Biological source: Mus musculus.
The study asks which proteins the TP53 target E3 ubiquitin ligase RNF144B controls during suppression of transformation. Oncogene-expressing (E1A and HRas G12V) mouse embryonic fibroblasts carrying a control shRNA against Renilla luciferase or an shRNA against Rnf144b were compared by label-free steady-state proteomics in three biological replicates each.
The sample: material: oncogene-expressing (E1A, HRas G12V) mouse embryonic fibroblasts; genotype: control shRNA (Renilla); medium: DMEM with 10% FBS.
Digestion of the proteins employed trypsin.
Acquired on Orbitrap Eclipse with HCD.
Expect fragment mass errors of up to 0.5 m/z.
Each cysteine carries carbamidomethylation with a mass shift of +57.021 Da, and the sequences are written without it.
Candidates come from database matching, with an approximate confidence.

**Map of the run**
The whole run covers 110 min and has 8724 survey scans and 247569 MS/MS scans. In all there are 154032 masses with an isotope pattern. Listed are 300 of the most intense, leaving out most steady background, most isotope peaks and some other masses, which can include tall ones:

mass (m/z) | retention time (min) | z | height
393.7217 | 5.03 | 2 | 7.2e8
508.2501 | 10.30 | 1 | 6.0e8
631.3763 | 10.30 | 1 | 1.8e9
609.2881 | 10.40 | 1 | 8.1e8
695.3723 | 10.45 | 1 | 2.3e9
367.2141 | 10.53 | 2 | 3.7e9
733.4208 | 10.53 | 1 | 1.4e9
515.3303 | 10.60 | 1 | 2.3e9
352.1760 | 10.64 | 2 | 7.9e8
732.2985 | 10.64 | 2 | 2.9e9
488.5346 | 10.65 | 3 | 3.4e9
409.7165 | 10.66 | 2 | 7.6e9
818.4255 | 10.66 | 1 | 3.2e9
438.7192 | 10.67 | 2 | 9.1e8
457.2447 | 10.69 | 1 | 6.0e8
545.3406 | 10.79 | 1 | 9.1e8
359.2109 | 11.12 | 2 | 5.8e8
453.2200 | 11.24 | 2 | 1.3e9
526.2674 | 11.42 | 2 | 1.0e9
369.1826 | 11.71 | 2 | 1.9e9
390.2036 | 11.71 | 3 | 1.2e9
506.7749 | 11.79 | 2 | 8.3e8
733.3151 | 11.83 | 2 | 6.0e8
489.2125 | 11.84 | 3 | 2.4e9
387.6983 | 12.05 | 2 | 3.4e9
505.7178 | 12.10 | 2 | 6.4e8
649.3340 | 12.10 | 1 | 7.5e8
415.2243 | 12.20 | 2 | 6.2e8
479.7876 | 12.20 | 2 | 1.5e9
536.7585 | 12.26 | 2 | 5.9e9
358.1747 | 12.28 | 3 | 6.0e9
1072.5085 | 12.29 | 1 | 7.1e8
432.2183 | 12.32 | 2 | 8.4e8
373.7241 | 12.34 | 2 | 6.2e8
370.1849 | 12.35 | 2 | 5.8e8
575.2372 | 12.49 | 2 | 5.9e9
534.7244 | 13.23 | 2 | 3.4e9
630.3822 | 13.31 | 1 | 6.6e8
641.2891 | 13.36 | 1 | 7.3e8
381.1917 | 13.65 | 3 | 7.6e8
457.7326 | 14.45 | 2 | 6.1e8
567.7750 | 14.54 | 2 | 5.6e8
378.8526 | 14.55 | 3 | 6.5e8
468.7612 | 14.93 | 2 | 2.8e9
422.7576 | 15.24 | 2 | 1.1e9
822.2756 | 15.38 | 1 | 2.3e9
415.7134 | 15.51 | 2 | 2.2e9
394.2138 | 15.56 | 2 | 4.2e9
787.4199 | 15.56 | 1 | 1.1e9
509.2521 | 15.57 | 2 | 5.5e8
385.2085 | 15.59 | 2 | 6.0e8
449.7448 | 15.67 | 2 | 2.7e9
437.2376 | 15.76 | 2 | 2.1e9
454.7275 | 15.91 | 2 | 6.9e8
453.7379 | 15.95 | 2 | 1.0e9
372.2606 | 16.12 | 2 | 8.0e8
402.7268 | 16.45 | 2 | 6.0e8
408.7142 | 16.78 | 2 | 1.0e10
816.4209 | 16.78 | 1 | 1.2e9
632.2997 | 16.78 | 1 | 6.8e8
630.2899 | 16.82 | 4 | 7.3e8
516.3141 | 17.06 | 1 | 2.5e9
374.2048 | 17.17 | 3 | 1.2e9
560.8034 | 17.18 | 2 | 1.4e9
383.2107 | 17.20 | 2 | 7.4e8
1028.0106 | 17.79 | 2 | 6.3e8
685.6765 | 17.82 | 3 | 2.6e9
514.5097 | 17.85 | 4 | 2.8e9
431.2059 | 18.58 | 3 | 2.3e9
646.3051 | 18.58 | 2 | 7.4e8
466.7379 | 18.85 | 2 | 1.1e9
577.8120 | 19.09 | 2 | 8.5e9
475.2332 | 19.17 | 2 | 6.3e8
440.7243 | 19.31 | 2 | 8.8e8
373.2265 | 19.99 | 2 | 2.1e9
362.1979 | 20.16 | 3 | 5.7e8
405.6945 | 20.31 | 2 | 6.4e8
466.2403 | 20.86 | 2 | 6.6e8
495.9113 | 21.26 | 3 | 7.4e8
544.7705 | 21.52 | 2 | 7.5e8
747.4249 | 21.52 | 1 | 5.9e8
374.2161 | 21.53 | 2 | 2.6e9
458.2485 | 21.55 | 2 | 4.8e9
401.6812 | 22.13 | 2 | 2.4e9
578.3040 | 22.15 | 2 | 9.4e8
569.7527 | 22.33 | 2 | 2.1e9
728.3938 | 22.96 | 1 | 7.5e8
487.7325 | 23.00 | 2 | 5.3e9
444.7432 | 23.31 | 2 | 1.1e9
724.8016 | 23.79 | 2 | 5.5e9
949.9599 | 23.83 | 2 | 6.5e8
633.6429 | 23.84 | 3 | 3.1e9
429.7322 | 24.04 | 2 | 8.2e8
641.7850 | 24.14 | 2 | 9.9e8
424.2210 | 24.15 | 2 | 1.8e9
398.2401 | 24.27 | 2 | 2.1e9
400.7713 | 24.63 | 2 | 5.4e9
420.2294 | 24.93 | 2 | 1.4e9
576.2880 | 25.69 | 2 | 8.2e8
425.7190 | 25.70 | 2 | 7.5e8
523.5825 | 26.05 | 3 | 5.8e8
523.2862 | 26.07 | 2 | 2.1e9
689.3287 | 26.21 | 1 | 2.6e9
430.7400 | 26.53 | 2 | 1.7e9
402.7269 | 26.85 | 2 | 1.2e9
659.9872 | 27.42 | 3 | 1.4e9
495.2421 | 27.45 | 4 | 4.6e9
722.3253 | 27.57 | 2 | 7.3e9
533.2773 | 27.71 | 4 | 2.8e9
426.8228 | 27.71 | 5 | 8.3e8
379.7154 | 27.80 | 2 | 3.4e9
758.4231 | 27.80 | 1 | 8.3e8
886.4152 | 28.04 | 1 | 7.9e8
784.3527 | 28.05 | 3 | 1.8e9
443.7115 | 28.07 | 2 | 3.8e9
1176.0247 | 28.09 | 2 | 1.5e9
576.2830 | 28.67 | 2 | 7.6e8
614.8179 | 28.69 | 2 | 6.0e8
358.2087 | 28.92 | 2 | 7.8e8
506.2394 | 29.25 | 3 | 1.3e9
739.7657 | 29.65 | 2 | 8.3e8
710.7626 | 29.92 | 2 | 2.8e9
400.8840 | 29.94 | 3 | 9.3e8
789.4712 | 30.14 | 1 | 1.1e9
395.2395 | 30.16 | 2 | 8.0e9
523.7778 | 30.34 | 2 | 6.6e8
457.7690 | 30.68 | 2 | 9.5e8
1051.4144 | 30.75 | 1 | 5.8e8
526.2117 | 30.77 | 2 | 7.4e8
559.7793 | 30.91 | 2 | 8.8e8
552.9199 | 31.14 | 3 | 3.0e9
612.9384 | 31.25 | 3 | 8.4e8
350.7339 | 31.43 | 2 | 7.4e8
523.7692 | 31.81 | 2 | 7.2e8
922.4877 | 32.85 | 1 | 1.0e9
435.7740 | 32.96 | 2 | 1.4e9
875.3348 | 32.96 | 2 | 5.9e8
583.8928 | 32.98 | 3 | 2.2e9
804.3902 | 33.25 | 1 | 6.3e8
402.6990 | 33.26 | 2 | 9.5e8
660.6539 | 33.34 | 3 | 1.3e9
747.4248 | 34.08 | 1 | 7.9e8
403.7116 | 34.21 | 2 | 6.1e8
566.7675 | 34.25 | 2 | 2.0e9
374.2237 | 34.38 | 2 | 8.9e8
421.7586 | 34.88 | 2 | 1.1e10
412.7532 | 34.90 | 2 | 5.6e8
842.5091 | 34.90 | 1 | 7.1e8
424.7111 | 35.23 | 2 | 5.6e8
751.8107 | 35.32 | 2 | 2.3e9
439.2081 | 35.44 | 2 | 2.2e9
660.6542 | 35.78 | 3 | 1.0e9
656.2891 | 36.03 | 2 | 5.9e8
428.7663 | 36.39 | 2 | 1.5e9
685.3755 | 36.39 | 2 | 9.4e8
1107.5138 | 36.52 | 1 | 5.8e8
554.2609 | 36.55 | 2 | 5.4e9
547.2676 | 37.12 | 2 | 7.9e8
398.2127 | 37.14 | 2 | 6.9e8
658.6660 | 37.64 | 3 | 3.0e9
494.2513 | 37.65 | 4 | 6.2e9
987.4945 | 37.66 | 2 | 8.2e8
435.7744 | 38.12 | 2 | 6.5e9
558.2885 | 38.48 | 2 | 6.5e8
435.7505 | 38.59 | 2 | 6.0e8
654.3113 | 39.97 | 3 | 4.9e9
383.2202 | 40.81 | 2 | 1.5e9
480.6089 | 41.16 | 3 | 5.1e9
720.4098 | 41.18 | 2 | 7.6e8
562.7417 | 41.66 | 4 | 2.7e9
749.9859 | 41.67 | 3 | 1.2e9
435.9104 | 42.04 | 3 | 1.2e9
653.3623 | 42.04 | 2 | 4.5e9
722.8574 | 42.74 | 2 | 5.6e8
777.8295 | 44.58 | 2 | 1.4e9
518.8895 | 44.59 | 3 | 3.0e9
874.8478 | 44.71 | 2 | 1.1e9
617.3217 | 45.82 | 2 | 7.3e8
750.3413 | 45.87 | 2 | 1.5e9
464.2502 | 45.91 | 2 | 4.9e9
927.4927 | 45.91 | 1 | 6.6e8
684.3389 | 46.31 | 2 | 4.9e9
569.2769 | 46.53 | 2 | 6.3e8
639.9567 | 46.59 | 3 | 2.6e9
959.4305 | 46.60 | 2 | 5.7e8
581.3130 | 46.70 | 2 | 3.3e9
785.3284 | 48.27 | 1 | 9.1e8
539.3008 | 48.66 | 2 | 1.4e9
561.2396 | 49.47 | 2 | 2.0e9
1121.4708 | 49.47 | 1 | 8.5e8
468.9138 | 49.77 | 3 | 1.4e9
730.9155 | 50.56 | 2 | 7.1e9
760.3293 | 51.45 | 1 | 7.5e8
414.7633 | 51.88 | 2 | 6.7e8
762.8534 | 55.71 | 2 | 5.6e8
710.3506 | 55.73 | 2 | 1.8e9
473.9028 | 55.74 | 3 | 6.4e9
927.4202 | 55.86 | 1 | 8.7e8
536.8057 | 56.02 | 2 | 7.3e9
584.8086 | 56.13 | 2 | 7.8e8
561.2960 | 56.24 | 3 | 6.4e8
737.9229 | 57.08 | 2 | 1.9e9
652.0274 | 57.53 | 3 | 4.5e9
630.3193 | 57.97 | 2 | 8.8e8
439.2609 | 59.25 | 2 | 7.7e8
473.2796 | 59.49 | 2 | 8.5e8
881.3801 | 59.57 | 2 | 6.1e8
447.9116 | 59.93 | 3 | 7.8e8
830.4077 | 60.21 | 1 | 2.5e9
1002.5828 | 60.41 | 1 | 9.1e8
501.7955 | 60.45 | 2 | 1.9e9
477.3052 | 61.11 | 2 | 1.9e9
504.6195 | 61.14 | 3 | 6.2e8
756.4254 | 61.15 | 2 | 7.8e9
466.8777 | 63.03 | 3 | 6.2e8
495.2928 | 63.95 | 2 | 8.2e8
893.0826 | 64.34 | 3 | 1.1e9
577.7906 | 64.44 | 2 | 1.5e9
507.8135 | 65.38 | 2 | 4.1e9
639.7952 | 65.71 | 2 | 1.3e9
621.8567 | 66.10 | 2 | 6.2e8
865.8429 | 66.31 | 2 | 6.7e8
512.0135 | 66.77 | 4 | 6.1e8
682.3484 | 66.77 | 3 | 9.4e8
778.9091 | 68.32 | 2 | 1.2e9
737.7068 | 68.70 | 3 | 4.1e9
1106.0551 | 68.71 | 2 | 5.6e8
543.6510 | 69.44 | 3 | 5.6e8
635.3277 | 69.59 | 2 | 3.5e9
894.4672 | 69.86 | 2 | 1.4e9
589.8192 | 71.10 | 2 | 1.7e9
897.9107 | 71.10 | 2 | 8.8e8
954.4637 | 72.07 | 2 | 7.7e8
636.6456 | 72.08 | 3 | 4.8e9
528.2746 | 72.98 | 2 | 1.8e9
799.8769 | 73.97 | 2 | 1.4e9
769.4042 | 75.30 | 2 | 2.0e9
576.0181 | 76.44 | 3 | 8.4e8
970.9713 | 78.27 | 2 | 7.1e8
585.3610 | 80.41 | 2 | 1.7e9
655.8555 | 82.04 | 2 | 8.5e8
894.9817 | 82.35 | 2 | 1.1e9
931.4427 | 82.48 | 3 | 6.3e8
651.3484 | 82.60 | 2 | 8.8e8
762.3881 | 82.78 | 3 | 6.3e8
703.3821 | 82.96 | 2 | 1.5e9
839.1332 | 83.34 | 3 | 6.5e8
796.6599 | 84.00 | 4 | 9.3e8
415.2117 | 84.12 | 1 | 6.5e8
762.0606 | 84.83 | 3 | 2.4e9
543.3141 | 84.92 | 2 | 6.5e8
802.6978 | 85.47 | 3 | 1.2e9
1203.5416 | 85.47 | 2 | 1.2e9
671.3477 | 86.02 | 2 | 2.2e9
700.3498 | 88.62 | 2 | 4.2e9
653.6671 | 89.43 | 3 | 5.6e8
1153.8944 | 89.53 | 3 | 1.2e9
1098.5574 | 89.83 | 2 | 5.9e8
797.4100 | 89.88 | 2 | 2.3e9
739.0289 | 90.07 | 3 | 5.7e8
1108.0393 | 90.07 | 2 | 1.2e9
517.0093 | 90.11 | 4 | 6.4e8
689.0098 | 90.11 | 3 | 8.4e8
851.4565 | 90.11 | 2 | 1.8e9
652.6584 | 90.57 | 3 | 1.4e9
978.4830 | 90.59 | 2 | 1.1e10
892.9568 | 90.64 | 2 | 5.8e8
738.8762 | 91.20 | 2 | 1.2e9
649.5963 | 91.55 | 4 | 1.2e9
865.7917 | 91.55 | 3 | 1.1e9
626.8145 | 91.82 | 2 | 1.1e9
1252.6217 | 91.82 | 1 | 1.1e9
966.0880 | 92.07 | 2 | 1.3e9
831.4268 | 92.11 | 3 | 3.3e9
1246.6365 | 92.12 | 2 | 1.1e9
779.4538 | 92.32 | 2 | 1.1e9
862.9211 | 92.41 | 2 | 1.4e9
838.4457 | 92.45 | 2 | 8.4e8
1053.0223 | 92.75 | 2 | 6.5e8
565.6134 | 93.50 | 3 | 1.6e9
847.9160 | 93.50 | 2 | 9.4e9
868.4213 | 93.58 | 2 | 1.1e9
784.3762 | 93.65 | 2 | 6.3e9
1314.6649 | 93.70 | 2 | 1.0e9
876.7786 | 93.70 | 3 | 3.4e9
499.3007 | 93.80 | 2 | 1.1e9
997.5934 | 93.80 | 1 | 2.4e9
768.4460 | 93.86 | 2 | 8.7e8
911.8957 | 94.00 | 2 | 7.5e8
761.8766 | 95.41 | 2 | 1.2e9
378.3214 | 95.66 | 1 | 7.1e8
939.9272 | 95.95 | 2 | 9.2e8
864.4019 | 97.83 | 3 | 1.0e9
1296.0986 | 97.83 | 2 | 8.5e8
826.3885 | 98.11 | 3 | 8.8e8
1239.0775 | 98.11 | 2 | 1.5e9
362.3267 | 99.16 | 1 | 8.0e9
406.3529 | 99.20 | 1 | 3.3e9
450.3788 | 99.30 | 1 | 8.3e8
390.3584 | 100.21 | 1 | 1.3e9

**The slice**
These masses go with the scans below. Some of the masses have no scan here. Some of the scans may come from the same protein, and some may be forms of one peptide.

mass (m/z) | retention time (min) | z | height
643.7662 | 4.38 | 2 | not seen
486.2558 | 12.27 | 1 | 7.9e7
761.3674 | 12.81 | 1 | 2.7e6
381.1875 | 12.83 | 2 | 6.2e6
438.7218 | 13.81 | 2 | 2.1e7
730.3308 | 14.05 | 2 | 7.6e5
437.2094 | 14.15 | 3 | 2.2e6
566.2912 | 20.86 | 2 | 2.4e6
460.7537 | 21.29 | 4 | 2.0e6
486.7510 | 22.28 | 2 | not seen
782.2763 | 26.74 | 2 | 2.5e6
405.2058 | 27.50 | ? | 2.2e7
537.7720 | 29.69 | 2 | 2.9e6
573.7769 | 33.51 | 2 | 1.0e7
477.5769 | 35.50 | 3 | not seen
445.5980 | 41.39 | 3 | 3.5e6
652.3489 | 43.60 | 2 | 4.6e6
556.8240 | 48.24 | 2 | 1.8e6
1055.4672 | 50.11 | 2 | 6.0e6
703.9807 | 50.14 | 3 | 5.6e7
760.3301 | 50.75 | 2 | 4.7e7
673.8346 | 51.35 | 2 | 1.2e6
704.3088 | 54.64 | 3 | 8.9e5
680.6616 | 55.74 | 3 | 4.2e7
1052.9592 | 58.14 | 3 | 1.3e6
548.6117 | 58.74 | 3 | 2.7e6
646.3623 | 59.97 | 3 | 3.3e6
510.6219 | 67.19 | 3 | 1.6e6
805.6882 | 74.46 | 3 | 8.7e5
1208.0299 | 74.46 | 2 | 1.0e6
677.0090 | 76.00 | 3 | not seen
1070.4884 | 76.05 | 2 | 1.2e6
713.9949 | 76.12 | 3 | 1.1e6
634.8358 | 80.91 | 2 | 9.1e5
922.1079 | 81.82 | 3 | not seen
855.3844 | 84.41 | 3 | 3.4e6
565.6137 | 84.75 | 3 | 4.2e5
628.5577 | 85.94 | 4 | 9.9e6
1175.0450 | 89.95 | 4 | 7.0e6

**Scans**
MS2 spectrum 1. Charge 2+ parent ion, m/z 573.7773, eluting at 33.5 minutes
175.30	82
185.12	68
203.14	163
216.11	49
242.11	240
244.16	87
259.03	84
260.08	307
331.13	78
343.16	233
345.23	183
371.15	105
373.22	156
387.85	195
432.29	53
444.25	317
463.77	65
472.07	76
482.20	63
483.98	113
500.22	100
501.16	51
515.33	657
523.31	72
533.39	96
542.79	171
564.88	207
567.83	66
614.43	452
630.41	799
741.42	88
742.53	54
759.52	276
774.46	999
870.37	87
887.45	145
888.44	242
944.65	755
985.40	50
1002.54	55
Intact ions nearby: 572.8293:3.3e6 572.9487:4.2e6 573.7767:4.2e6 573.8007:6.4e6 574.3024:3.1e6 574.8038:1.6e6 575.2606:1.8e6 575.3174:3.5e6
Peak assignments: 260.08 [y2 +LK], 373.22 [y3 +L], 533.39 [y4 +C], 630.41 [y5 +P], 759.52 [y6 +E], 888.44 [y7 +E], 1002.54 [y8 +N], 259.03 [b3 +SGN], 614.43 [b6 +EEP], 774.46 [b7 +C], 887.45 [b8 +L], 515.33 [y4-H2O], 741.42 [y6-H2O], 985.40 [y8-NH3], 242.11 [b3-NH3], 371.15 [b4-NH3], 500.22 [b5-NH3], 870.37 [b8-NH3], 564.88 [p-H2O²⁺]
First choice: SGNEEPCLLK
ID confidence: 99%
From: Filamin-C (Flnc, Q8VHX6)

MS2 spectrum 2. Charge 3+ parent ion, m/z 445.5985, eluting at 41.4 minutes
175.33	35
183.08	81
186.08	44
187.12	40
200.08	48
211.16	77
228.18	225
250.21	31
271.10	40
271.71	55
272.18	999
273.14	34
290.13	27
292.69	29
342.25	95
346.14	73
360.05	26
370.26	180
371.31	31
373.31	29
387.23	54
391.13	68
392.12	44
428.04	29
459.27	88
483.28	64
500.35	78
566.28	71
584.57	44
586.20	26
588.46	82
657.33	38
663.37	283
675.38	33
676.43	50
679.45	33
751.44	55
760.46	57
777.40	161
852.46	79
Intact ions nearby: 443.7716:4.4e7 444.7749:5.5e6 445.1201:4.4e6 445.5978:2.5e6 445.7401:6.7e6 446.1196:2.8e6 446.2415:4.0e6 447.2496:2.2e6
Peak assignments: 373.31 [y3 +IIK], 588.46 [y5 +SQ], 751.44 [y6 +Y], 852.46 [y7 +T], 271.10 [b2 +RN], 370.26 [b3 +V], 292.69 [b5²⁺ +IT], 342.25 [a3], 371.31 [b3 isotope]
First choice: RNVITYSQIIK
ID confidence: 99%
From: Rab proteins geranylgeranyltransferase component A 1 (Chm, Q9QXG2)

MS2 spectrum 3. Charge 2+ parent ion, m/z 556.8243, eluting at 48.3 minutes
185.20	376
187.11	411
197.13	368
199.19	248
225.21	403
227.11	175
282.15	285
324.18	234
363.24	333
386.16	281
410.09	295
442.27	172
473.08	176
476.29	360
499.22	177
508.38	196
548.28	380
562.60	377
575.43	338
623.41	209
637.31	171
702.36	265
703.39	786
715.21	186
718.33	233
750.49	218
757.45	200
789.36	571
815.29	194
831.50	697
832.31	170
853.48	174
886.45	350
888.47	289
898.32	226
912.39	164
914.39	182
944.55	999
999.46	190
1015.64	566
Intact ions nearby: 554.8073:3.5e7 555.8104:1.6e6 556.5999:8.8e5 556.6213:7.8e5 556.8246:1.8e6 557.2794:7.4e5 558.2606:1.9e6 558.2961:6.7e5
Peak assignments: 363.24 [y3 +STR], 476.29 [y4 +L], 575.43 [y5 +V], 703.39 [y6 +Q], 831.50 [y7 +Q], 944.55 [y8 +L], 473.08 [y8²⁺], 1015.64 [y9 +A], 508.38 [y9²⁺], 282.15 [b3 +PAL], 637.31 [b6 +QQV], 750.49 [b7 +L], 548.28 [p-H2O²⁺], 832.31 [y7 isotope]
First choice: PALQQVLSTR
ID confidence: 99%
From: Mediator of RNA polymerase II transcription subunit 16 (Med16, Q6PGF3)

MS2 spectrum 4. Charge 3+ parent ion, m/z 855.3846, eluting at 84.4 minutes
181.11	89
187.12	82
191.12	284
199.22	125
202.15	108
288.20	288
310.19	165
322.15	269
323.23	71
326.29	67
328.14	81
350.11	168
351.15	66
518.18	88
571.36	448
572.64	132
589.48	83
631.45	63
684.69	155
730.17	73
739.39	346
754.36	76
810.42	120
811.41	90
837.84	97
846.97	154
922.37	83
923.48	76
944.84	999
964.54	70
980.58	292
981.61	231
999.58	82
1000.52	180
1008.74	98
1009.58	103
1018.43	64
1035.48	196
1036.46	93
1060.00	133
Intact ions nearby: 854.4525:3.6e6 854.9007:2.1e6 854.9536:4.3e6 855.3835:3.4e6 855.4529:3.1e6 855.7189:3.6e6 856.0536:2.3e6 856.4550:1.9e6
Peak assignments: 288.20 [y2 +IR], 202.15 [y3²⁺ +D], 922.37 [y7], 1035.48 [y8 +I], 518.18 [y8²⁺], 944.84 [y16²⁺], 739.39 [y19³⁺ +PTE], 350.11 [b2 +YW], 1018.43 [y8-NH3], 322.15 [a2], 1036.46 [y8 isotope]
First choice: YWPTEPGEYAVHVICDDEDIR
ID confidence: 90%
From: Filamin-C (Flnc, Q8VHX6)

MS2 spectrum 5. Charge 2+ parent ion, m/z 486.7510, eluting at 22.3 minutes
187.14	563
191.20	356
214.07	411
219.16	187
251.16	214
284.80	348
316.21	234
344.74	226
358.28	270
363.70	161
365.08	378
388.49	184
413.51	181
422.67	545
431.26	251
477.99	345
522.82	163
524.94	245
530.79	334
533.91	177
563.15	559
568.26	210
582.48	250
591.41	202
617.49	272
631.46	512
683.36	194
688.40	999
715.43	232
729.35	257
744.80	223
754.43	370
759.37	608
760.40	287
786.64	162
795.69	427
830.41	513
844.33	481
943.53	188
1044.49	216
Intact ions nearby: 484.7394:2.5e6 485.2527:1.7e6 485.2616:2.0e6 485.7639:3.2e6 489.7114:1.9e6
Peak assignments: 631.46 [y5], 316.21 [y5²⁺], 688.40 [y6 +G], 344.74 [y6²⁺], 759.37 [y7 +A], 830.41 [y8 +A], 214.07 [b3 +AAA], 568.26 [b7], 477.99 [p-H2O²⁺], 760.40 [y7 isotope]
First choice: AAAAGPEMVR
ID confidence: 99%
From: Mitogen-activated protein kinase 1 (Mapk1, P63085)

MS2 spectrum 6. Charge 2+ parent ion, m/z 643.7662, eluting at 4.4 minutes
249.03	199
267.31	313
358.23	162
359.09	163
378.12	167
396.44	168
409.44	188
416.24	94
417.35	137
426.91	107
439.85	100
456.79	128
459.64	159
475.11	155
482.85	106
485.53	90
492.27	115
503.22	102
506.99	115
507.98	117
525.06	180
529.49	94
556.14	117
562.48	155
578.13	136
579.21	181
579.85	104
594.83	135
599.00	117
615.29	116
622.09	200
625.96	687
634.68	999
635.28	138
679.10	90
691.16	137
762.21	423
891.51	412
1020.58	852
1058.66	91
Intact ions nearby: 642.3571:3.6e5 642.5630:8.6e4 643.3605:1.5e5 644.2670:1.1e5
Peak assignments: 475.11 [y5], 562.48 [y6 +S], 762.21 [y8 +AE], 891.51 [y9 +E], 1020.58 [y10 +E], 267.31 [b2 +EH], 396.44 [b3 +E], 378.12 [b3-H2O], 634.68 [p-H2O²⁺]
First choice: EHEEAESGEGGR
ID confidence: 99%
From: Solute carrier family 12 member 4 (Slc12a4, Q9JIS8)

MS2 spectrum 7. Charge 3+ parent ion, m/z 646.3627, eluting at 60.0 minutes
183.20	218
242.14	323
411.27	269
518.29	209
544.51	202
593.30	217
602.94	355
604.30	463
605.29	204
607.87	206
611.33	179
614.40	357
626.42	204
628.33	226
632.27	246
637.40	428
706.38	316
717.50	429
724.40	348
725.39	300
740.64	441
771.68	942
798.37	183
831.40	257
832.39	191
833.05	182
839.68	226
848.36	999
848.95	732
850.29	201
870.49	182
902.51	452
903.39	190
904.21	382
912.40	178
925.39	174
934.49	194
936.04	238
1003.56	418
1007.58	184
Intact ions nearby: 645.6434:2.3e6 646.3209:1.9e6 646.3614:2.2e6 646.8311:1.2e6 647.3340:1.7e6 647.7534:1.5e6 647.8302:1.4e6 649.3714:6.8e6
Peak assignments: 604.30 [y6], 717.50 [y7 +L], 902.51 [y9 +GQ], 1003.56 [y10 +T], 611.33 [b6], 724.40 [b7 +L], 411.27 [b8²⁺ +P], 934.49 [b9 +I], 518.29 [b10²⁺ +T], 831.40 [b17²⁺], 593.30 [b6-H2O], 706.38 [b7-H2O], 605.29 [y6 isotope], 903.39 [y9 isotope]
First choice: ALHTSTLPITGQLSAAVEK
ID confidence: 90%
From: Methyl-CpG-binding domain protein 3 (Mbd3, Q9Z2D8)

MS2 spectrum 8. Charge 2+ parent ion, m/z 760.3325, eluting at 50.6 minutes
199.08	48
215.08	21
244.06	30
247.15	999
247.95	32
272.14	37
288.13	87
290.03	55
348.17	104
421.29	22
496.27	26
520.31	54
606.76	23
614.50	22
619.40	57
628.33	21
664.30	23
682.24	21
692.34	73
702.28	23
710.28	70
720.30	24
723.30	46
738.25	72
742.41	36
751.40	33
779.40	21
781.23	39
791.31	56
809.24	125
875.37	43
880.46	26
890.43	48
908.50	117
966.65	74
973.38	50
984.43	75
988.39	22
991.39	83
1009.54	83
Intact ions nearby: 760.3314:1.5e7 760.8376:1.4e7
Peak assignments: 247.15 [y2 +PM], 348.17 [y3 +T], 290.03 [b2 +EC], 710.28 [b6], 809.24 [b7 +V], 908.50 [b8 +V], 1009.54 [b9 +T], 272.14 [b2-H2O], 692.34 [b6-H2O], 791.31 [b7-H2O], 890.43 [b8-H2O], 991.39 [b9-H2O], 682.24 [a6], 880.46 [a8], 751.40 [p-H2O²⁺]
First choice: ECPEGHVVTYTPM
ID confidence: 99%
From: Filamin-C (Flnc, Q8VHX6)

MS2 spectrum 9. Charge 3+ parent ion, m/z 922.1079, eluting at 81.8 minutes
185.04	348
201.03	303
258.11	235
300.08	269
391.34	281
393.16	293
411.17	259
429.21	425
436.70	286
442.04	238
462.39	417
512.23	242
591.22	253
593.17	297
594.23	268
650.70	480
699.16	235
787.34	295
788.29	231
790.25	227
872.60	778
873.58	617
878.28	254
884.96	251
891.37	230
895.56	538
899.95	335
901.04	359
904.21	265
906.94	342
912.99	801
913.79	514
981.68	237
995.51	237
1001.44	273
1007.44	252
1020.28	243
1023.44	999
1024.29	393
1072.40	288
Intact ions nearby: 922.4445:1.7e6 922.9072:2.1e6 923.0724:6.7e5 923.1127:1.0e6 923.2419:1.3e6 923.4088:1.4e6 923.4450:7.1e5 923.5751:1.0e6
Peak assignments: 391.34 [y3 +PFK], 462.39 [y4 +A], 591.22 [y5 +E], 872.60 [y8 +PIA], 436.70 [y8²⁺], 1001.44 [y9 +E], 650.70 [y12²⁺ +PSD], 790.25 [y14²⁺ +YD], 185.04 [b2 +AL], 393.16 [b4 +AH], 895.56 [b8], 1023.44 [b9 +Q], 512.23 [b9²⁺], 995.51 [b17²⁺ or a9], 1024.29 [b9 isotope]
First choice: ALAHPYLEQYYDPSDEPIAEAPFK
ID confidence: 99%
From: Mitogen-activated protein kinase 1 (Mapk1, P63085)

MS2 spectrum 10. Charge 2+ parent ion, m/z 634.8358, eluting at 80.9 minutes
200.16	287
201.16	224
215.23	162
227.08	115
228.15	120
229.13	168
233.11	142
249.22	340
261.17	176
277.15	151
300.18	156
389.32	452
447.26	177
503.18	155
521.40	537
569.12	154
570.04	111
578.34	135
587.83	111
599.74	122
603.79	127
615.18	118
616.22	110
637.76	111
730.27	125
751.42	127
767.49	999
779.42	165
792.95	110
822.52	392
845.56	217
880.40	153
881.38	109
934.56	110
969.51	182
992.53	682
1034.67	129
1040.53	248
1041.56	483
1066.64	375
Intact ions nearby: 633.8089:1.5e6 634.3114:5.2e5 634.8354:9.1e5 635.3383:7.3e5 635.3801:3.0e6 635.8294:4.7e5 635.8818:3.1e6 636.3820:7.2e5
Peak assignments: 389.32 [y3 +LTR], 751.42 [y6 +QAY], 822.52 [y7 +A], 969.51 [y8 +F], 1040.53 [y9 +A], 229.13 [b2 +DL], 300.18 [b3 +A], 447.26 [b4 +F], 880.40 [b8], 881.38 [b8 isotope]
First choice: DLAFAQAYLTR
ID confidence: 90%
From: GON-4-like protein (Gon4l, Q9DB00)

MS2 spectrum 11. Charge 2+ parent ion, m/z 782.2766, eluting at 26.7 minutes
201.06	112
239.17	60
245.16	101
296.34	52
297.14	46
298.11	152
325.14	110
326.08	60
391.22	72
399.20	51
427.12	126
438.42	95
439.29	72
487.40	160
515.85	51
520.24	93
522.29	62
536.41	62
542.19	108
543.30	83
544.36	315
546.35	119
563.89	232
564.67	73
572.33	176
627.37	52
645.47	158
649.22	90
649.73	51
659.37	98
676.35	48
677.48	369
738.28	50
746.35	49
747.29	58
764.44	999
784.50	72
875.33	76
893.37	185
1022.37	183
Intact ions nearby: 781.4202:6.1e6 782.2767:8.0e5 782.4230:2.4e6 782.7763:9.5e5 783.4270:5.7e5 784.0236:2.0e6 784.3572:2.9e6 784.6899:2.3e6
Peak assignments: 391.22 [y3 +DEK], 520.24 [y4 +E], 649.22 [y5 +E], 764.44 [y6 +D], 893.37 [y7 +E], 1022.37 [y8 +E], 298.11 [b3 +(-17.03)-QDA], 427.12 [b4 +E], 542.19 [b5 +D], 746.35 [y6-H2O], 747.29 [y6-NH3], 875.33 [y7-H2O], 438.42 [y7-H2O²⁺], 399.20 [a4]
First choice: (-17.03)-QDAEDEEDEEDEK
ID confidence: 99%
From: Nuclear migration protein nudC (Nudc, O35685)

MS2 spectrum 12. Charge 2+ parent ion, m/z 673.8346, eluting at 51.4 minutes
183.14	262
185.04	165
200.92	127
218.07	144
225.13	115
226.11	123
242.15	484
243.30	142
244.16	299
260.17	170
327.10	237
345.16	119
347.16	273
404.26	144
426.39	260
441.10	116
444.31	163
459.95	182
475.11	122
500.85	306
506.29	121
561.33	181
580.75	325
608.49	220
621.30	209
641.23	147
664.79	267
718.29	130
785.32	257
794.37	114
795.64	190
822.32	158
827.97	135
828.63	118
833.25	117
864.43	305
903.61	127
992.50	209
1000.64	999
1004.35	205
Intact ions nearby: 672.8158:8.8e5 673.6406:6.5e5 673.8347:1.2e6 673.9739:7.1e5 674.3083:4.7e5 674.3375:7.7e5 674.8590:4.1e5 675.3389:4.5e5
Peak assignments: 260.17 [y2 +LK], 561.33 [y5 +TLS], 903.61 [y8 +ENV], 1000.64 [y9 +P], 500.85 [y9²⁺], 580.75 [y10²⁺ +C], 444.31 [b4], 242.15 [y2-H2O], 347.16 [b3 or y3], 664.79 [p-H2O²⁺]
First choice: ADCPENVTLSLK
ID confidence: 95%
From: Interferon-stimulated 20 kDa exonuclease-like 2 (Isg20l2, Q3U1G5)

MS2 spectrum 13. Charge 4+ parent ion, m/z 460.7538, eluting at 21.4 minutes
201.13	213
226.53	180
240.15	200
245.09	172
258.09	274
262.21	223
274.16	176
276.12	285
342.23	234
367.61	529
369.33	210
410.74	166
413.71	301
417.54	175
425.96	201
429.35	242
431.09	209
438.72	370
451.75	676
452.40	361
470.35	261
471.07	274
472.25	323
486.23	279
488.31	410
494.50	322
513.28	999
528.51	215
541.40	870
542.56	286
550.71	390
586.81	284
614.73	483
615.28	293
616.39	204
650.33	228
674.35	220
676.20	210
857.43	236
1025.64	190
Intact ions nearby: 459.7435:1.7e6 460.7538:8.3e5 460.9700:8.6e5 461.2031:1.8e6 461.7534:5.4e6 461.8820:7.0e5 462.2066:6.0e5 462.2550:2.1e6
Peak assignments: 276.12 [y2 +EK], 488.31 [y4 +PD], 616.39 [y5 +K], 857.43 [y7 +IQ], 429.35 [y7²⁺], 486.23 [y8²⁺ +N], 550.71 [y9²⁺ +E], 367.61 [y9³⁺], 614.73 [y11²⁺ +GA], 650.33 [y12²⁺ +A], 369.33 [b3 +RIV], 470.35 [b4 +T], 541.40 [b5 +A], 258.09 [y2-H2O], 542.56 [b5 isotope]
First choice: RIVTAAGAENIQKPDEK
ID confidence: 99%
From: Sister chromatid cohesion protein PDS5 homolog A (Pds5a, Q6A026)

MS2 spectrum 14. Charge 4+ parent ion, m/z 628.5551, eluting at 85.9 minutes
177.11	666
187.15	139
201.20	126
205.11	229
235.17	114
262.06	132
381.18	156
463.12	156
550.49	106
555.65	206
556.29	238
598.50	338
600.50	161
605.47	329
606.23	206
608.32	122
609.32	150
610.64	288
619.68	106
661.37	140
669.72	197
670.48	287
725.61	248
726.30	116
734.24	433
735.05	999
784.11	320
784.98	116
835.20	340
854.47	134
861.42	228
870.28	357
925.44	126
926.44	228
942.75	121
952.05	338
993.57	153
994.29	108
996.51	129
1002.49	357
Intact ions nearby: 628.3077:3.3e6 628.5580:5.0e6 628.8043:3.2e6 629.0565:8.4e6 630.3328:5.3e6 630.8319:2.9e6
Peak assignments: 381.18 [y3 +PHK], 608.32 [y5 +AR], 854.47 [y7 +MN(+0.98)], 925.44 [y8 +A], 996.51 [y9 +A], 556.29 [y10²⁺ +D], 670.48 [y12²⁺ +EV], 735.05 [y13²⁺ +E], 784.11 [y14²⁺ +V], 835.20 [y15²⁺ +T], 870.28 [y16²⁺ +A], 952.05 [y17²⁺ +Y], 1002.49 [y18²⁺ +T], 205.11 [b2 +GF], 262.06 [b3 +G], 609.32 [b6 +FVT], 661.37 [y12-H2O²⁺], 993.57 [y18-H2O²⁺], 187.15 [b2-H2O], 926.44 [b9-H2O], 177.11 [a2]
First choice: GFGFVTYATVEEVDAAMN(+0.98)ARPHK
ID confidence: 90%
From: Heterogeneous nuclear ribonucleoprotein A1 (Hnrnpa1, P49312)

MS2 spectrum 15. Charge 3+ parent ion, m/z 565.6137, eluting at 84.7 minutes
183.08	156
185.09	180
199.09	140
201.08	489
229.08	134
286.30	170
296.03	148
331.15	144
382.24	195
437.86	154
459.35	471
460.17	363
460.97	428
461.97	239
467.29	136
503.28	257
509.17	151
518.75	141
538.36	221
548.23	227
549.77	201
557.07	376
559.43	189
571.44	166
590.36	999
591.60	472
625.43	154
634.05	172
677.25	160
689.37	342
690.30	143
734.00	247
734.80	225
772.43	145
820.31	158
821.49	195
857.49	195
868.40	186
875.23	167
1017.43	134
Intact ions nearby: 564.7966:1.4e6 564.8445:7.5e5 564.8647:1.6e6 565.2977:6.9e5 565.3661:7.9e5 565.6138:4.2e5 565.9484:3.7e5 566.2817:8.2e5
Peak assignments: nothing assigned
First choice: unidentified

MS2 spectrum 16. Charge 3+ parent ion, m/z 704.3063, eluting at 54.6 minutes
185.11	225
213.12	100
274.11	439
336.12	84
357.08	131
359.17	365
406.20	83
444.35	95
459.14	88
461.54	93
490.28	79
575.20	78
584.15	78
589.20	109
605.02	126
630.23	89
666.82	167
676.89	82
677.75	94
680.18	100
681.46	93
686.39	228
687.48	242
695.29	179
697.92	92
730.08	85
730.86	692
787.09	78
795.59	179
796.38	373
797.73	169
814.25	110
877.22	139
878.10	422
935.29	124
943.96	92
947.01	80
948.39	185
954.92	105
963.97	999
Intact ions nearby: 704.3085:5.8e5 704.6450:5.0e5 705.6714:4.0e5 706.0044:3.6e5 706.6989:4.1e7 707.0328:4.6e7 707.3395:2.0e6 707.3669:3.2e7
Peak assignments: 274.11 [y2 +VR], 490.28 [y4 +TN(+0.98)], 359.17 [y7²⁺ +IGG], 877.22 [y8 +C], 948.39 [y9 +A], 666.82 [y12²⁺ +SCH], 730.86 [y14²⁺ +GA], 796.38 [y15²⁺ +M], 878.10 [y16²⁺ +Y], 935.29 [y17²⁺ +D], 963.97 [y18²⁺ +G], 185.11 [b2 +AL], 357.08 [b4 +GD], 697.92 [b13²⁺], 787.09 [y15-H2O²⁺], 954.92 [y18-H2O²⁺]
First choice: ALGDYMGASCHACIGGTN(+0.98)VR
ID confidence: 98%
From: Eukaryotic initiation factor 4A-I (Eif4a1, P60843)

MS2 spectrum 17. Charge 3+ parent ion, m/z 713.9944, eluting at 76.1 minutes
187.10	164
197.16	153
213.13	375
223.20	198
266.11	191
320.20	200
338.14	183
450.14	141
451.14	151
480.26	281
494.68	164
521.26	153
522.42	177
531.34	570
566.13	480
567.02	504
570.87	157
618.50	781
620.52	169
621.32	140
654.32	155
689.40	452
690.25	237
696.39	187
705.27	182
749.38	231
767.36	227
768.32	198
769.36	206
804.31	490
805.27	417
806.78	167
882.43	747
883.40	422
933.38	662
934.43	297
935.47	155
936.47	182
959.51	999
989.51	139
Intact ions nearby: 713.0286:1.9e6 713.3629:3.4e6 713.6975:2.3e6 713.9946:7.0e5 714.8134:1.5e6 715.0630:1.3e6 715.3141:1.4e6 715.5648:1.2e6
Peak assignments: 531.34 [y4], 266.11 [y4²⁺], 618.50 [y5 +S], 689.40 [y6 +A], 804.31 [y7 +D], 933.38 [y8 +E], 654.32 [b6], 767.36 [b7 +L], 882.43 [b8 +D], 749.38 [b7-H2O], 690.25 [y6 isotope], 883.40 [b8 isotope], 934.43 [y8 isotope]
First choice: LPCPEGLDPDIEDASPVCR
ID confidence: 90%
From: Dual E2 ubiquitin-conjugating enzyme/E3 ubiquitin-protein ligase BIRC6 (Birc6, O88738)

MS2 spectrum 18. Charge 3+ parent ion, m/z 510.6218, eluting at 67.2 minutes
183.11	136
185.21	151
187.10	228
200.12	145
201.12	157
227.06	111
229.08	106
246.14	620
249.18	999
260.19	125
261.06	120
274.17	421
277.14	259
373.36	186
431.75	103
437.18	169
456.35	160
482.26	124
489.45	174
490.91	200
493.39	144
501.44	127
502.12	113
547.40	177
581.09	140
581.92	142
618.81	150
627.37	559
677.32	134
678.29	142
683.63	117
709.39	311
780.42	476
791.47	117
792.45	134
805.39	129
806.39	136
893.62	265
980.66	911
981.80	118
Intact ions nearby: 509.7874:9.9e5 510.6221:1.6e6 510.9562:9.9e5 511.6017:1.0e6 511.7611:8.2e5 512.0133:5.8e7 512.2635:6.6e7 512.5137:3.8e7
Peak assignments: 260.19 [y2 +LK], 373.36 [y3 +I], 187.10 [y3²⁺], 709.39 [y6 +QAH], 780.42 [y7 +A], 893.62 [y8 +L], 980.66 [y9 +S], 490.91 [y9²⁺], 547.40 [y10²⁺ +I], 627.37 [y11²⁺ +C], 277.14 [b2 +YL], 437.18 [b3 +C], 493.39 [y4-NH3], 249.18 [a2], 981.80 [y9 isotope]
First choice: YLCISLAQAHILK
ID confidence: 99%
From: eEF1A lysine and N-terminal methyltransferase (Mettl13, Q91YR5)

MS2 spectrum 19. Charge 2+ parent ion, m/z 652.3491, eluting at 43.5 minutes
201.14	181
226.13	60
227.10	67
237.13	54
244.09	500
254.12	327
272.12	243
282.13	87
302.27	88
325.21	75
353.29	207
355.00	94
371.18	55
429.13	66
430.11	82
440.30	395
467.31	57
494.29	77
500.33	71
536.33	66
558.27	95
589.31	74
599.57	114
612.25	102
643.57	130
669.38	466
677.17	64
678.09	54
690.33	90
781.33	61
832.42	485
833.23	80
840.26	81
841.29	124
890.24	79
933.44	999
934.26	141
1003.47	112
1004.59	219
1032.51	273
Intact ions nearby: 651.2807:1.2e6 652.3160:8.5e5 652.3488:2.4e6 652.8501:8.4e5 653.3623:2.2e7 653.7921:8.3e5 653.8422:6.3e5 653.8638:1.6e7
Peak assignments: 440.30 [y4], 612.25 [y6 +GD], 669.38 [y7 +G], 832.42 [y8 +Y], 933.44 [y9 +T], 467.31 [y9²⁺], 1032.51 [y10 +V], 272.12 [b3 +AVT], 371.18 [b4 +V], 226.13 [y2-H2O], 227.10 [y2-NH3], 325.21 [y3-H2O], 558.27 [y11-H2O²⁺], 254.12 [b3-H2O], 353.29 [b4-H2O], 244.09 [y2 or a3], 643.57 [p-H2O²⁺], 833.23 [y8 isotope], 934.26 [y9 isotope]
First choice: AVTVTYGGDPVPK
ID confidence: 99%
From: Filamin-C (Flnc, Q8VHX6)

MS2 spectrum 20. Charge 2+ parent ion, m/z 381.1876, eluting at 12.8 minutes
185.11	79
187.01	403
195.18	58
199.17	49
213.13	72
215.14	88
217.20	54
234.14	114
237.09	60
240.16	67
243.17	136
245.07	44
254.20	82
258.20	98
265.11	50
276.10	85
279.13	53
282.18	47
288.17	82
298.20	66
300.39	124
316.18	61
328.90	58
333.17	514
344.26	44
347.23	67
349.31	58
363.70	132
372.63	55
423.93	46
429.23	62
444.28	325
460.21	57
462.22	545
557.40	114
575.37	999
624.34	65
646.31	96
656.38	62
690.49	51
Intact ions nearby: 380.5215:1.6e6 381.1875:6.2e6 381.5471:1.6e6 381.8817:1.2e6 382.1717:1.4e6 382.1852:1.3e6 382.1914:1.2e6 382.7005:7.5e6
Peak assignments: 276.10 [y2 +EK], 333.17 [y3 +G], 462.22 [y4 +E], 575.37 [y5 +L], 288.17 [y5²⁺], 646.31 [y6 +A], 187.01 [b2 +DA], 429.23 [b4 +LE], 258.20 [y2-H2O], 316.18 [y3-NH3], 282.18 [b3-H2O]
First choice: DALEGEK
ID confidence: 95%
From: Structural maintenance of chromosomes protein 4 (Smc4, Q8CG47)

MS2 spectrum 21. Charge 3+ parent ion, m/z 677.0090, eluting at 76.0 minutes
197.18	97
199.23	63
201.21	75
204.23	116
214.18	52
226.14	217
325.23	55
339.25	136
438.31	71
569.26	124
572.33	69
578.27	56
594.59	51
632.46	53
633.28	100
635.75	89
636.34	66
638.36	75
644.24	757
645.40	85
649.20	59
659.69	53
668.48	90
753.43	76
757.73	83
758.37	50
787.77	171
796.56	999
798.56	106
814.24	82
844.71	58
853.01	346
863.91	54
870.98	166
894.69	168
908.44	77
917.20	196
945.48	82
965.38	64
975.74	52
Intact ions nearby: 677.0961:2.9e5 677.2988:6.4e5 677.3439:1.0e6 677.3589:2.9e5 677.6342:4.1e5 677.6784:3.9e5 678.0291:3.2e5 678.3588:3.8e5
Peak assignments: 204.23 [y2 +GK], 633.28 [y5 +WQD], 796.56 [y13²⁺], 853.01 [y14²⁺ +L], 569.26 [y14³⁺], 917.20 [y15²⁺ +Q], 965.38 [y16²⁺ +P], 644.24 [y16³⁺], 197.18 [b2 +VP], 325.23 [b3 +Q], 438.31 [b4 +L]
First choice: VPQLPITNFN(+0.98)RDWQDGK
ID confidence: 45%
Other candidates: VPQLPITN(+0.98)FNRDWQDGK [40%]; another sequence or form [15%]
The peaks do not settle the modification site.
From: Filamin-C (Flnc, Q8VHX6)

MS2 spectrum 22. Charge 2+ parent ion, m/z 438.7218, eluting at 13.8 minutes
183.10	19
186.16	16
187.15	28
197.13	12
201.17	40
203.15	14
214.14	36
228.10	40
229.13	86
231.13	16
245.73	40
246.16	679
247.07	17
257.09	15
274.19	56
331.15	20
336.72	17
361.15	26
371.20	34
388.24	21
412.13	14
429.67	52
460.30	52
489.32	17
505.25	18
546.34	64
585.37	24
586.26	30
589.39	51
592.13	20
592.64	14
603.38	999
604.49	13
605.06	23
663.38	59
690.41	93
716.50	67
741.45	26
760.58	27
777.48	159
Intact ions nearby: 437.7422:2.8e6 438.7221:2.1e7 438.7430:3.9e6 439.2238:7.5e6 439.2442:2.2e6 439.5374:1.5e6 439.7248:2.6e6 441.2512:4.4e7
Peak assignments: 546.34 [y5], 603.38 [y6 +G], 716.50 [y7 +I], 331.15 [b3 +CIG], 246.16 [a2], 604.49 [y6 isotope]
First choice: CIGGTNVR
ID confidence: 99%
From: Eukaryotic initiation factor 4A-I (Eif4a1, P60843) (or a close relative)

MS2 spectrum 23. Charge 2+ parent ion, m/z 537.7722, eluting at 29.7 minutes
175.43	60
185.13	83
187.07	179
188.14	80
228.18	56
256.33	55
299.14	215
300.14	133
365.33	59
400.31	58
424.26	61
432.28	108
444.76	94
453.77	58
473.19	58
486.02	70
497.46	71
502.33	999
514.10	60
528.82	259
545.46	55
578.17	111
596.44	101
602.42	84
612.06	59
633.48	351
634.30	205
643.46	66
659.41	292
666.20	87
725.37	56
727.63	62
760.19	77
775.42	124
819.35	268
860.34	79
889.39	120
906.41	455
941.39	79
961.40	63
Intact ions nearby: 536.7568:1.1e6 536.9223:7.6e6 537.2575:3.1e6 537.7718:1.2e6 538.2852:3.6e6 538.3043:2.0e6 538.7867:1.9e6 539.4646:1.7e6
Peak assignments: 432.28 [y4], 545.46 [y5 +I], 602.42 [y6 +G], 659.41 [y7 +G], 819.35 [y8 +C], 906.41 [y9 +S], 453.77 [y9²⁺], 502.33 [y10²⁺ +P], 256.33 [b3 +APS], 473.19 [b5 +CG], 643.46 [b7 +GI], 889.39 [y9-NH3], 444.76 [y9-H2O²⁺], 228.18 [a3], 528.82 [p-H2O²⁺]
First choice: APSCGGIGSLR
ID confidence: 99%
From: Dehydrogenase/reductase SDR family member 13 (Dhrs13, Q5SS80)

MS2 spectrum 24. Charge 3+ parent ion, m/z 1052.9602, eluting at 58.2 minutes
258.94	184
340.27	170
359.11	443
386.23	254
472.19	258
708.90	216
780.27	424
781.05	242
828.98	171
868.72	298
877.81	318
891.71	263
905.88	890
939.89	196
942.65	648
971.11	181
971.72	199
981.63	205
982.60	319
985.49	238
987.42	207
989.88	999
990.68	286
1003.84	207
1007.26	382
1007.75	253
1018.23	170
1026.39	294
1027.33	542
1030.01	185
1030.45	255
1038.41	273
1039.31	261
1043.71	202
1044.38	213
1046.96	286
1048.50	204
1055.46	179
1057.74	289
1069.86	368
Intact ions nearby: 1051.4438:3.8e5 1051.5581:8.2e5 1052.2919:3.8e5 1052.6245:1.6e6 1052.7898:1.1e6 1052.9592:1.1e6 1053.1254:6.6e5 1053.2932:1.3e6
Peak assignments: nothing assigned
First choice: no confident match

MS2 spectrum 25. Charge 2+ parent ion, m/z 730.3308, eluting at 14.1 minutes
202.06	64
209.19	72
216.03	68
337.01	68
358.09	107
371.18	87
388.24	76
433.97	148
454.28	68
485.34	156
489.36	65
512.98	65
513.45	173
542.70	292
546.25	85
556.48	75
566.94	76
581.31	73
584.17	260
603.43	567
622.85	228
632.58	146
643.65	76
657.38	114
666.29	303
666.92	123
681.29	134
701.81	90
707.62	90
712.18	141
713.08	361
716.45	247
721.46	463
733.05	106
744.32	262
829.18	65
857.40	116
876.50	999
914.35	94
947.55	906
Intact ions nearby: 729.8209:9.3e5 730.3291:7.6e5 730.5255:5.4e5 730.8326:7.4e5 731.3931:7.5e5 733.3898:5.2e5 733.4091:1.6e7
Against scan 22, the neutral mass is about 583.22 Da heavier. The peaks in common include that scan's y5, y6 and y7. Shifted by that mass: scan 22's b3 to 914.35 (b9 here).
Peak assignments: 388.24 [y3 +NVR], 489.36 [y4 +T], 546.25 [y5 +G], 603.43 [y6 +G], 716.45 [y7 +I], 876.50 [y8 +C], 947.55 [y9 +A], 622.85 [y11²⁺ +CH], 666.29 [y12²⁺ +S], 701.81 [y13²⁺ +A], 216.03 [b3 +GAS], 584.17 [b6 +CHA], 744.32 [b7 +C], 857.40 [b8 +I], 914.35 [b9 +G], 371.18 [y3-NH3], 657.38 [y12-H2O²⁺], 358.09 [b4-H2O], 485.34 [a5], 721.46 [p-H2O²⁺]
First choice: GASCHACIGGTNVR
ID confidence: 99%
From: Eukaryotic initiation factor 4A-I (Eif4a1, P60843)

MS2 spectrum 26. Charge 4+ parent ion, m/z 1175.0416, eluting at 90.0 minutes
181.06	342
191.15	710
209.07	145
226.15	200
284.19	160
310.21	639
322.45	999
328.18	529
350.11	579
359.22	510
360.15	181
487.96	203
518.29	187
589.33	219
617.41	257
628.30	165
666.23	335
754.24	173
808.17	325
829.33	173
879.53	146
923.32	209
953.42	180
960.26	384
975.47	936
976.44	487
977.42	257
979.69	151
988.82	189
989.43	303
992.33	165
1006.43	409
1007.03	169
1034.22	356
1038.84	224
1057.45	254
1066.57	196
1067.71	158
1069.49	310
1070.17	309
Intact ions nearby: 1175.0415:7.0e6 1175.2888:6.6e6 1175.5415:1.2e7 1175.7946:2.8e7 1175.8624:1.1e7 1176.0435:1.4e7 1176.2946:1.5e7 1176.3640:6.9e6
Peak assignments: 359.22 [y3 +PDK], 666.23 [y5 +CF], 975.47 [y8 +PPD], 350.11 [b2 +YW], 960.26 [b8], 360.15 [y3 isotope], 976.44 [y8 isotope]
First choice: YWPTEPGEYAVHVICDDEDIRDSPFIAHIQPAPPDCFPDK
ID confidence: 60%
Other candidates: another sequence or form [40%]
From: Filamin-C (Flnc, Q8VHX6), if the peptide is right

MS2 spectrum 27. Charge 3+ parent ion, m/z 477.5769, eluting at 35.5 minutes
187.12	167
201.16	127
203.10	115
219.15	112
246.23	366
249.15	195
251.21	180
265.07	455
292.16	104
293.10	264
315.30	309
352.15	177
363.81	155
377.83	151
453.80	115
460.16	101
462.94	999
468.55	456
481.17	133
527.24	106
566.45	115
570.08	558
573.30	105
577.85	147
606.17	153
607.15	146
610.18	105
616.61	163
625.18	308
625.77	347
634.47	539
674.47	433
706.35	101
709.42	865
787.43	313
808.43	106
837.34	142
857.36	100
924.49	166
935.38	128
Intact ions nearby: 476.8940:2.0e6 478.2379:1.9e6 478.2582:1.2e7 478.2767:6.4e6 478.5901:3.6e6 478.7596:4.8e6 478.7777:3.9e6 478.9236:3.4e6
Peak assignments: 315.30 [y3 +PAK], 573.30 [y5 +EE], 674.47 [y6 +T], 787.43 [y7 +L], 924.49 [y8 +H], 462.94 [y8²⁺], 570.08 [y10²⁺ +TI], 634.47 [y11²⁺ +E], 293.10 [b2 +YE], 201.16 [y2-NH3], 453.80 [y8-H2O²⁺], 265.07 [a2]
First choice: YETIHLTEEPAK
ID confidence: 99%
From: Activity-dependent neuroprotector homeobox protein (Adnp, Q9Z103)

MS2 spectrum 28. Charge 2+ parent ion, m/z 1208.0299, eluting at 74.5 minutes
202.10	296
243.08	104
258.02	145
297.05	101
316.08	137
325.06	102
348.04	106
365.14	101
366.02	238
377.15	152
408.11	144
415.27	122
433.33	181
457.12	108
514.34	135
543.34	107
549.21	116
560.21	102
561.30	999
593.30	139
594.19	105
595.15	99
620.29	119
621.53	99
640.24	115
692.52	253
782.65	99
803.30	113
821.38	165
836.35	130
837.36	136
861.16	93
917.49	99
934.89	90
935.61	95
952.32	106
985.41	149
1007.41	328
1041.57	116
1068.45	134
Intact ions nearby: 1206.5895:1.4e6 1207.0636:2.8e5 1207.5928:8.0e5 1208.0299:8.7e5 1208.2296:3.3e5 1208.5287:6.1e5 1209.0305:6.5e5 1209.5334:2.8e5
Peak assignments: 377.15 [y3 +TEK], 561.30 [y5 +PS], 821.38 [y7 +EM], 1007.41 [y9 +AD], 202.10 [b2 +SN], 365.14 [b3 +Y], 952.32 [b10], 348.04 [b3-NH3], 549.21 [b5-H2O], 620.29 [b6-H2O]
First choice: SNYSDASGLGLVDEADEMPSTEK
ID confidence: 90%
From: Filamin-C (Flnc, Q8VHX6)

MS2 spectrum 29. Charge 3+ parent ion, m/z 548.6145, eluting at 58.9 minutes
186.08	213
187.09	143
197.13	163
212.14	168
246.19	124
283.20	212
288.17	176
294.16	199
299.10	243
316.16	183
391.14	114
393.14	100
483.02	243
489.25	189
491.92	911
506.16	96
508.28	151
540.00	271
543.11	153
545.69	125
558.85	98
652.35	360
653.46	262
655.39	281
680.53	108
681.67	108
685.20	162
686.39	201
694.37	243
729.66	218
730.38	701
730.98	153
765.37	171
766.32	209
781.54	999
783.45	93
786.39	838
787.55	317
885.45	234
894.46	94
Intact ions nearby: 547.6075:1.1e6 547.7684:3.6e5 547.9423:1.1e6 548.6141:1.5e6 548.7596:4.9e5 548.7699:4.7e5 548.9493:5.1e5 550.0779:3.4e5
Peak assignments: 246.19 [y2 +VK], 489.25 [y4 +NE], 652.35 [y5 +Y], 765.37 [y6 +L], 894.46 [y7 +E], 681.67 [y12²⁺], 186.08 [b2 +GQ], 283.20 [b3 +P]
First choice: GQPPVVDGELYNEVK
ID confidence: 90%
From: Nuclear migration protein nudC (Nudc, O35685)

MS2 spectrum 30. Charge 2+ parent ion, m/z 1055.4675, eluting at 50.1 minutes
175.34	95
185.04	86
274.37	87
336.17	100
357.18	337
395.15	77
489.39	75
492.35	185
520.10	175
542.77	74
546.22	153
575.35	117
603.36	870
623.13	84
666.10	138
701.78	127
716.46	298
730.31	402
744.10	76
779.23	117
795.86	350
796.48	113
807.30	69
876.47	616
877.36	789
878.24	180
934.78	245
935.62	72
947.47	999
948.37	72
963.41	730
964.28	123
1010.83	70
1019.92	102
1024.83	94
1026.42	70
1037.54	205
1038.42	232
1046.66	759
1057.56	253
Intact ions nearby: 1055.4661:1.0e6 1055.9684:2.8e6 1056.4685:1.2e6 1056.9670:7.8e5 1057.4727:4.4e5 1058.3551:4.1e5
Against scan 16, the neutral mass is about 0.98 Da lighter. Recurring here: that scan's b2, b4 and y2.
Peak assignments: 274.37 [y2 +VR], 489.39 [y4 +TN], 546.22 [y5 +G], 603.36 [y6 +G], 716.46 [y7 +I], 876.47 [y8 +C], 947.47 [y9 +A], 542.77 [y10²⁺ +H], 701.78 [y13²⁺ +ASC], 730.31 [y14²⁺ +G], 795.86 [y15²⁺ +M], 877.36 [y16²⁺ +Y], 934.78 [y17²⁺ +D], 963.41 [y18²⁺ +G], 1019.92 [y19²⁺ +L], 185.04 [b2 +AL], 357.18 [b4 +GD], 520.10 [b5 +Y], 779.23 [b8 +MGA], 1026.42 [b10 +SC], 1046.66 [p-H2O²⁺], 948.37 [y9 isotope]
First choice: ALGDYMGASCHACIGGTNVR
ID confidence: 99%
From: Eukaryotic initiation factor 4A-I (Eif4a1, P60843)

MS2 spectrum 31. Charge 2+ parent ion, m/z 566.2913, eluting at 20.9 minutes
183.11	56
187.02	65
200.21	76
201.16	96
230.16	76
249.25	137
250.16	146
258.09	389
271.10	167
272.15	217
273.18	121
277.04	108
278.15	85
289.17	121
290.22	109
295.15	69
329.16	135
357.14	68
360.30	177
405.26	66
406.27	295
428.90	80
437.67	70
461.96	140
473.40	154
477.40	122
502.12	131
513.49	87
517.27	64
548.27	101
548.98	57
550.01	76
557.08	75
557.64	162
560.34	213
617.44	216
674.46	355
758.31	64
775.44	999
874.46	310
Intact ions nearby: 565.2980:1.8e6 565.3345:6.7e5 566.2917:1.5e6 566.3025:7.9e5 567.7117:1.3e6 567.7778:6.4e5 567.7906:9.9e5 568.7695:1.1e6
Peak assignments: 360.30 [y3 +GQR], 473.40 [y4 +L], 560.34 [y5 +S], 674.46 [y6 +N], 775.44 [y7 +T], 874.46 [y8 +V], 437.67 [y8²⁺], 258.09 [b3 +AGE], 357.14 [b4 +V], 758.31 [y7-NH3], 428.90 [y8-H2O²⁺], 230.16 [a3], 329.16 [a4], 557.64 [p-H2O²⁺]
First choice: AGEVTNSLGQR
ID confidence: 99%
From: DNA (cytosine-5)-methyltransferase 1 (Dnmt1, P13864)

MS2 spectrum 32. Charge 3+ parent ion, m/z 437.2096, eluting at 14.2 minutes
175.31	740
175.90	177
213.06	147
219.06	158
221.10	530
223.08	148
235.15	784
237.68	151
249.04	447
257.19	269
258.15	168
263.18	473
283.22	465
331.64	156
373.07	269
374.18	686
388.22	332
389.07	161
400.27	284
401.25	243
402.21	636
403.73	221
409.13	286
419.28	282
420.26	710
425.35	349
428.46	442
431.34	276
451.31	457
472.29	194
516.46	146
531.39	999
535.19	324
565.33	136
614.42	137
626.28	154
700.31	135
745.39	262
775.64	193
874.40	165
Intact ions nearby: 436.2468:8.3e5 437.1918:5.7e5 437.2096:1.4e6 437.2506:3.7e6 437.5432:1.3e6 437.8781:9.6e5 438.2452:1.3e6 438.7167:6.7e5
Peak assignments: 535.19 [y4], 745.39 [y6 +PL], 373.07 [y6²⁺], 451.31 [y7²⁺ +R], 531.39 [y8²⁺ +C], 400.27 [y9³⁺ +H], 249.04 [b2 +(-17.03)-QH], 409.13 [b3 +C], 565.33 [b4 +R], 283.22 [b4²⁺], 331.64 [b5²⁺ +P], 388.22 [b6²⁺ +L], 874.40 [b7 +V], 221.10 [a2], 431.34 [p-H2O³⁺]
First choice: (-17.03)-QHCRPLVCEK
ID confidence: 99%
From: Nucleolar protein 14 (Nop14, Q8R3N1)

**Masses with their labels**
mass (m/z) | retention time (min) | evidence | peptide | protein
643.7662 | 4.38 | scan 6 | EHEEAESGEGGR | Slc12a4
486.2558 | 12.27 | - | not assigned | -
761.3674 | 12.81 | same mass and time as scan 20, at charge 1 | DALEGEK | Smc4
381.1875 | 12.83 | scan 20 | DALEGEK | Smc4
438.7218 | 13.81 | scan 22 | CIGGTNVR | Eif4a1 (or a close relative)
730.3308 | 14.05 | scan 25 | GASCHACIGGTNVR | Eif4a1
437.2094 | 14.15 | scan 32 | (-17.03)-QHCRPLVCEK | Nop14
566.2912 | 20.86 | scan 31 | AGEVTNSLGQR | Dnmt1
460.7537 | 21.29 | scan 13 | RIVTAAGAENIQKPDEK | Pds5a
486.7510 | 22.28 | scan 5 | AAAAGPEMVR | Mapk1
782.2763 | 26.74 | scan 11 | (-17.03)-QDAEDEEDEEDEK | Nudc
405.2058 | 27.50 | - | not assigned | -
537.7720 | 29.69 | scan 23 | APSCGGIGSLR | Dhrs13
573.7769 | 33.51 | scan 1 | SGNEEPCLLK | Flnc
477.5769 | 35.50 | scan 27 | YETIHLTEEPAK | Adnp
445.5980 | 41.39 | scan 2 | RNVITYSQIIK | Chm
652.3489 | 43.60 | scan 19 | AVTVTYGGDPVPK | Flnc
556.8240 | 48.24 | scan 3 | PALQQVLSTR | Med16
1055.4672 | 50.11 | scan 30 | ALGDYMGASCHACIGGTNVR | Eif4a1
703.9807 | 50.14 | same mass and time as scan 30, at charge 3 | ALGDYMGASCHACIGGTNVR | Eif4a1
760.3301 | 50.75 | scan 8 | ECPEGHVVTYTPM | Flnc
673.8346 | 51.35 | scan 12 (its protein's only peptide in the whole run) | ADCPENVTLSLK | Isg20l2 (rests on one peptide)
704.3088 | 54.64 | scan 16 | ALGDYMGASCHACIGGTN(+0.98)VR | Eif4a1
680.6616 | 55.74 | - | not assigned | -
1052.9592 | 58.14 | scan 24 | not assigned | -
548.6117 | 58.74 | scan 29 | GQPPVVDGELYNEVK | Nudc
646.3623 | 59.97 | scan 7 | ALHTSTLPITGQLSAAVEK | Mbd3
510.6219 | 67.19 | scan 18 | YLCISLAQAHILK | Mettl13
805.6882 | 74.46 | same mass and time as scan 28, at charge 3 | SNYSDASGLGLVDEADEMPSTEK | Flnc
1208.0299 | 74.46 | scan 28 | SNYSDASGLGLVDEADEMPSTEK | Flnc
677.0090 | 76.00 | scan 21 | VPQLPITNFN(+0.98)RDWQDGK (site uncertain) | Flnc
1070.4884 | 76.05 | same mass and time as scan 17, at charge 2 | LPCPEGLDPDIEDASPVCR | Birc6
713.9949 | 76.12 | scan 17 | LPCPEGLDPDIEDASPVCR | Birc6
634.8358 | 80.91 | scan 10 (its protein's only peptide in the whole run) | DLAFAQAYLTR | Gon4l (rests on one peptide)
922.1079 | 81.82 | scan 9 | ALAHPYLEQYYDPSDEPIAEAPFK | Mapk1
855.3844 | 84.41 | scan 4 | YWPTEPGEYAVHVICDDEDIR | Flnc
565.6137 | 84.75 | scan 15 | not assigned | -
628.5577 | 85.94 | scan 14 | GFGFVTYATVEEVDAAMN(+0.98)ARPHK | Hnrnpa1
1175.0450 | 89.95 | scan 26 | YWPTEPGEYAVHVICDDEDIRDSPFIAHIQPAPPDCFPDK (uncertain) | Flnc, if the peptide is right

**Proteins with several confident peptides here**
- Scans 1, 4, 8, 19, 21 and 28: 6 peptides of Filamin-C (Flnc, Q8VHX6). These scans cover residues 5-27, 174-190, 631-651, 942-954, 1986-1995 and 2555-2567 of its 2726 residues. Scan 26 may belong here too.
- Scans 5 and 9: 2 peptides of Mitogen-activated protein kinase 1 (Mapk1, P63085). These scans cover residues 4-13 and 305-328 of its 358 residues.
- Scans 11 and 29: 2 peptides of Nuclear migration protein nudC (Nudc, O35685). These scans cover residues 143-155 and 214-228 of its 332 residues.
- Scans 16, 22, 25 and 30: 3 peptides of Eukaryotic initiation factor 4A-I (Eif4a1, P60843). These scans cover residues 122-141 of its 406 residues. 1 of the peptides could also come from a close relative.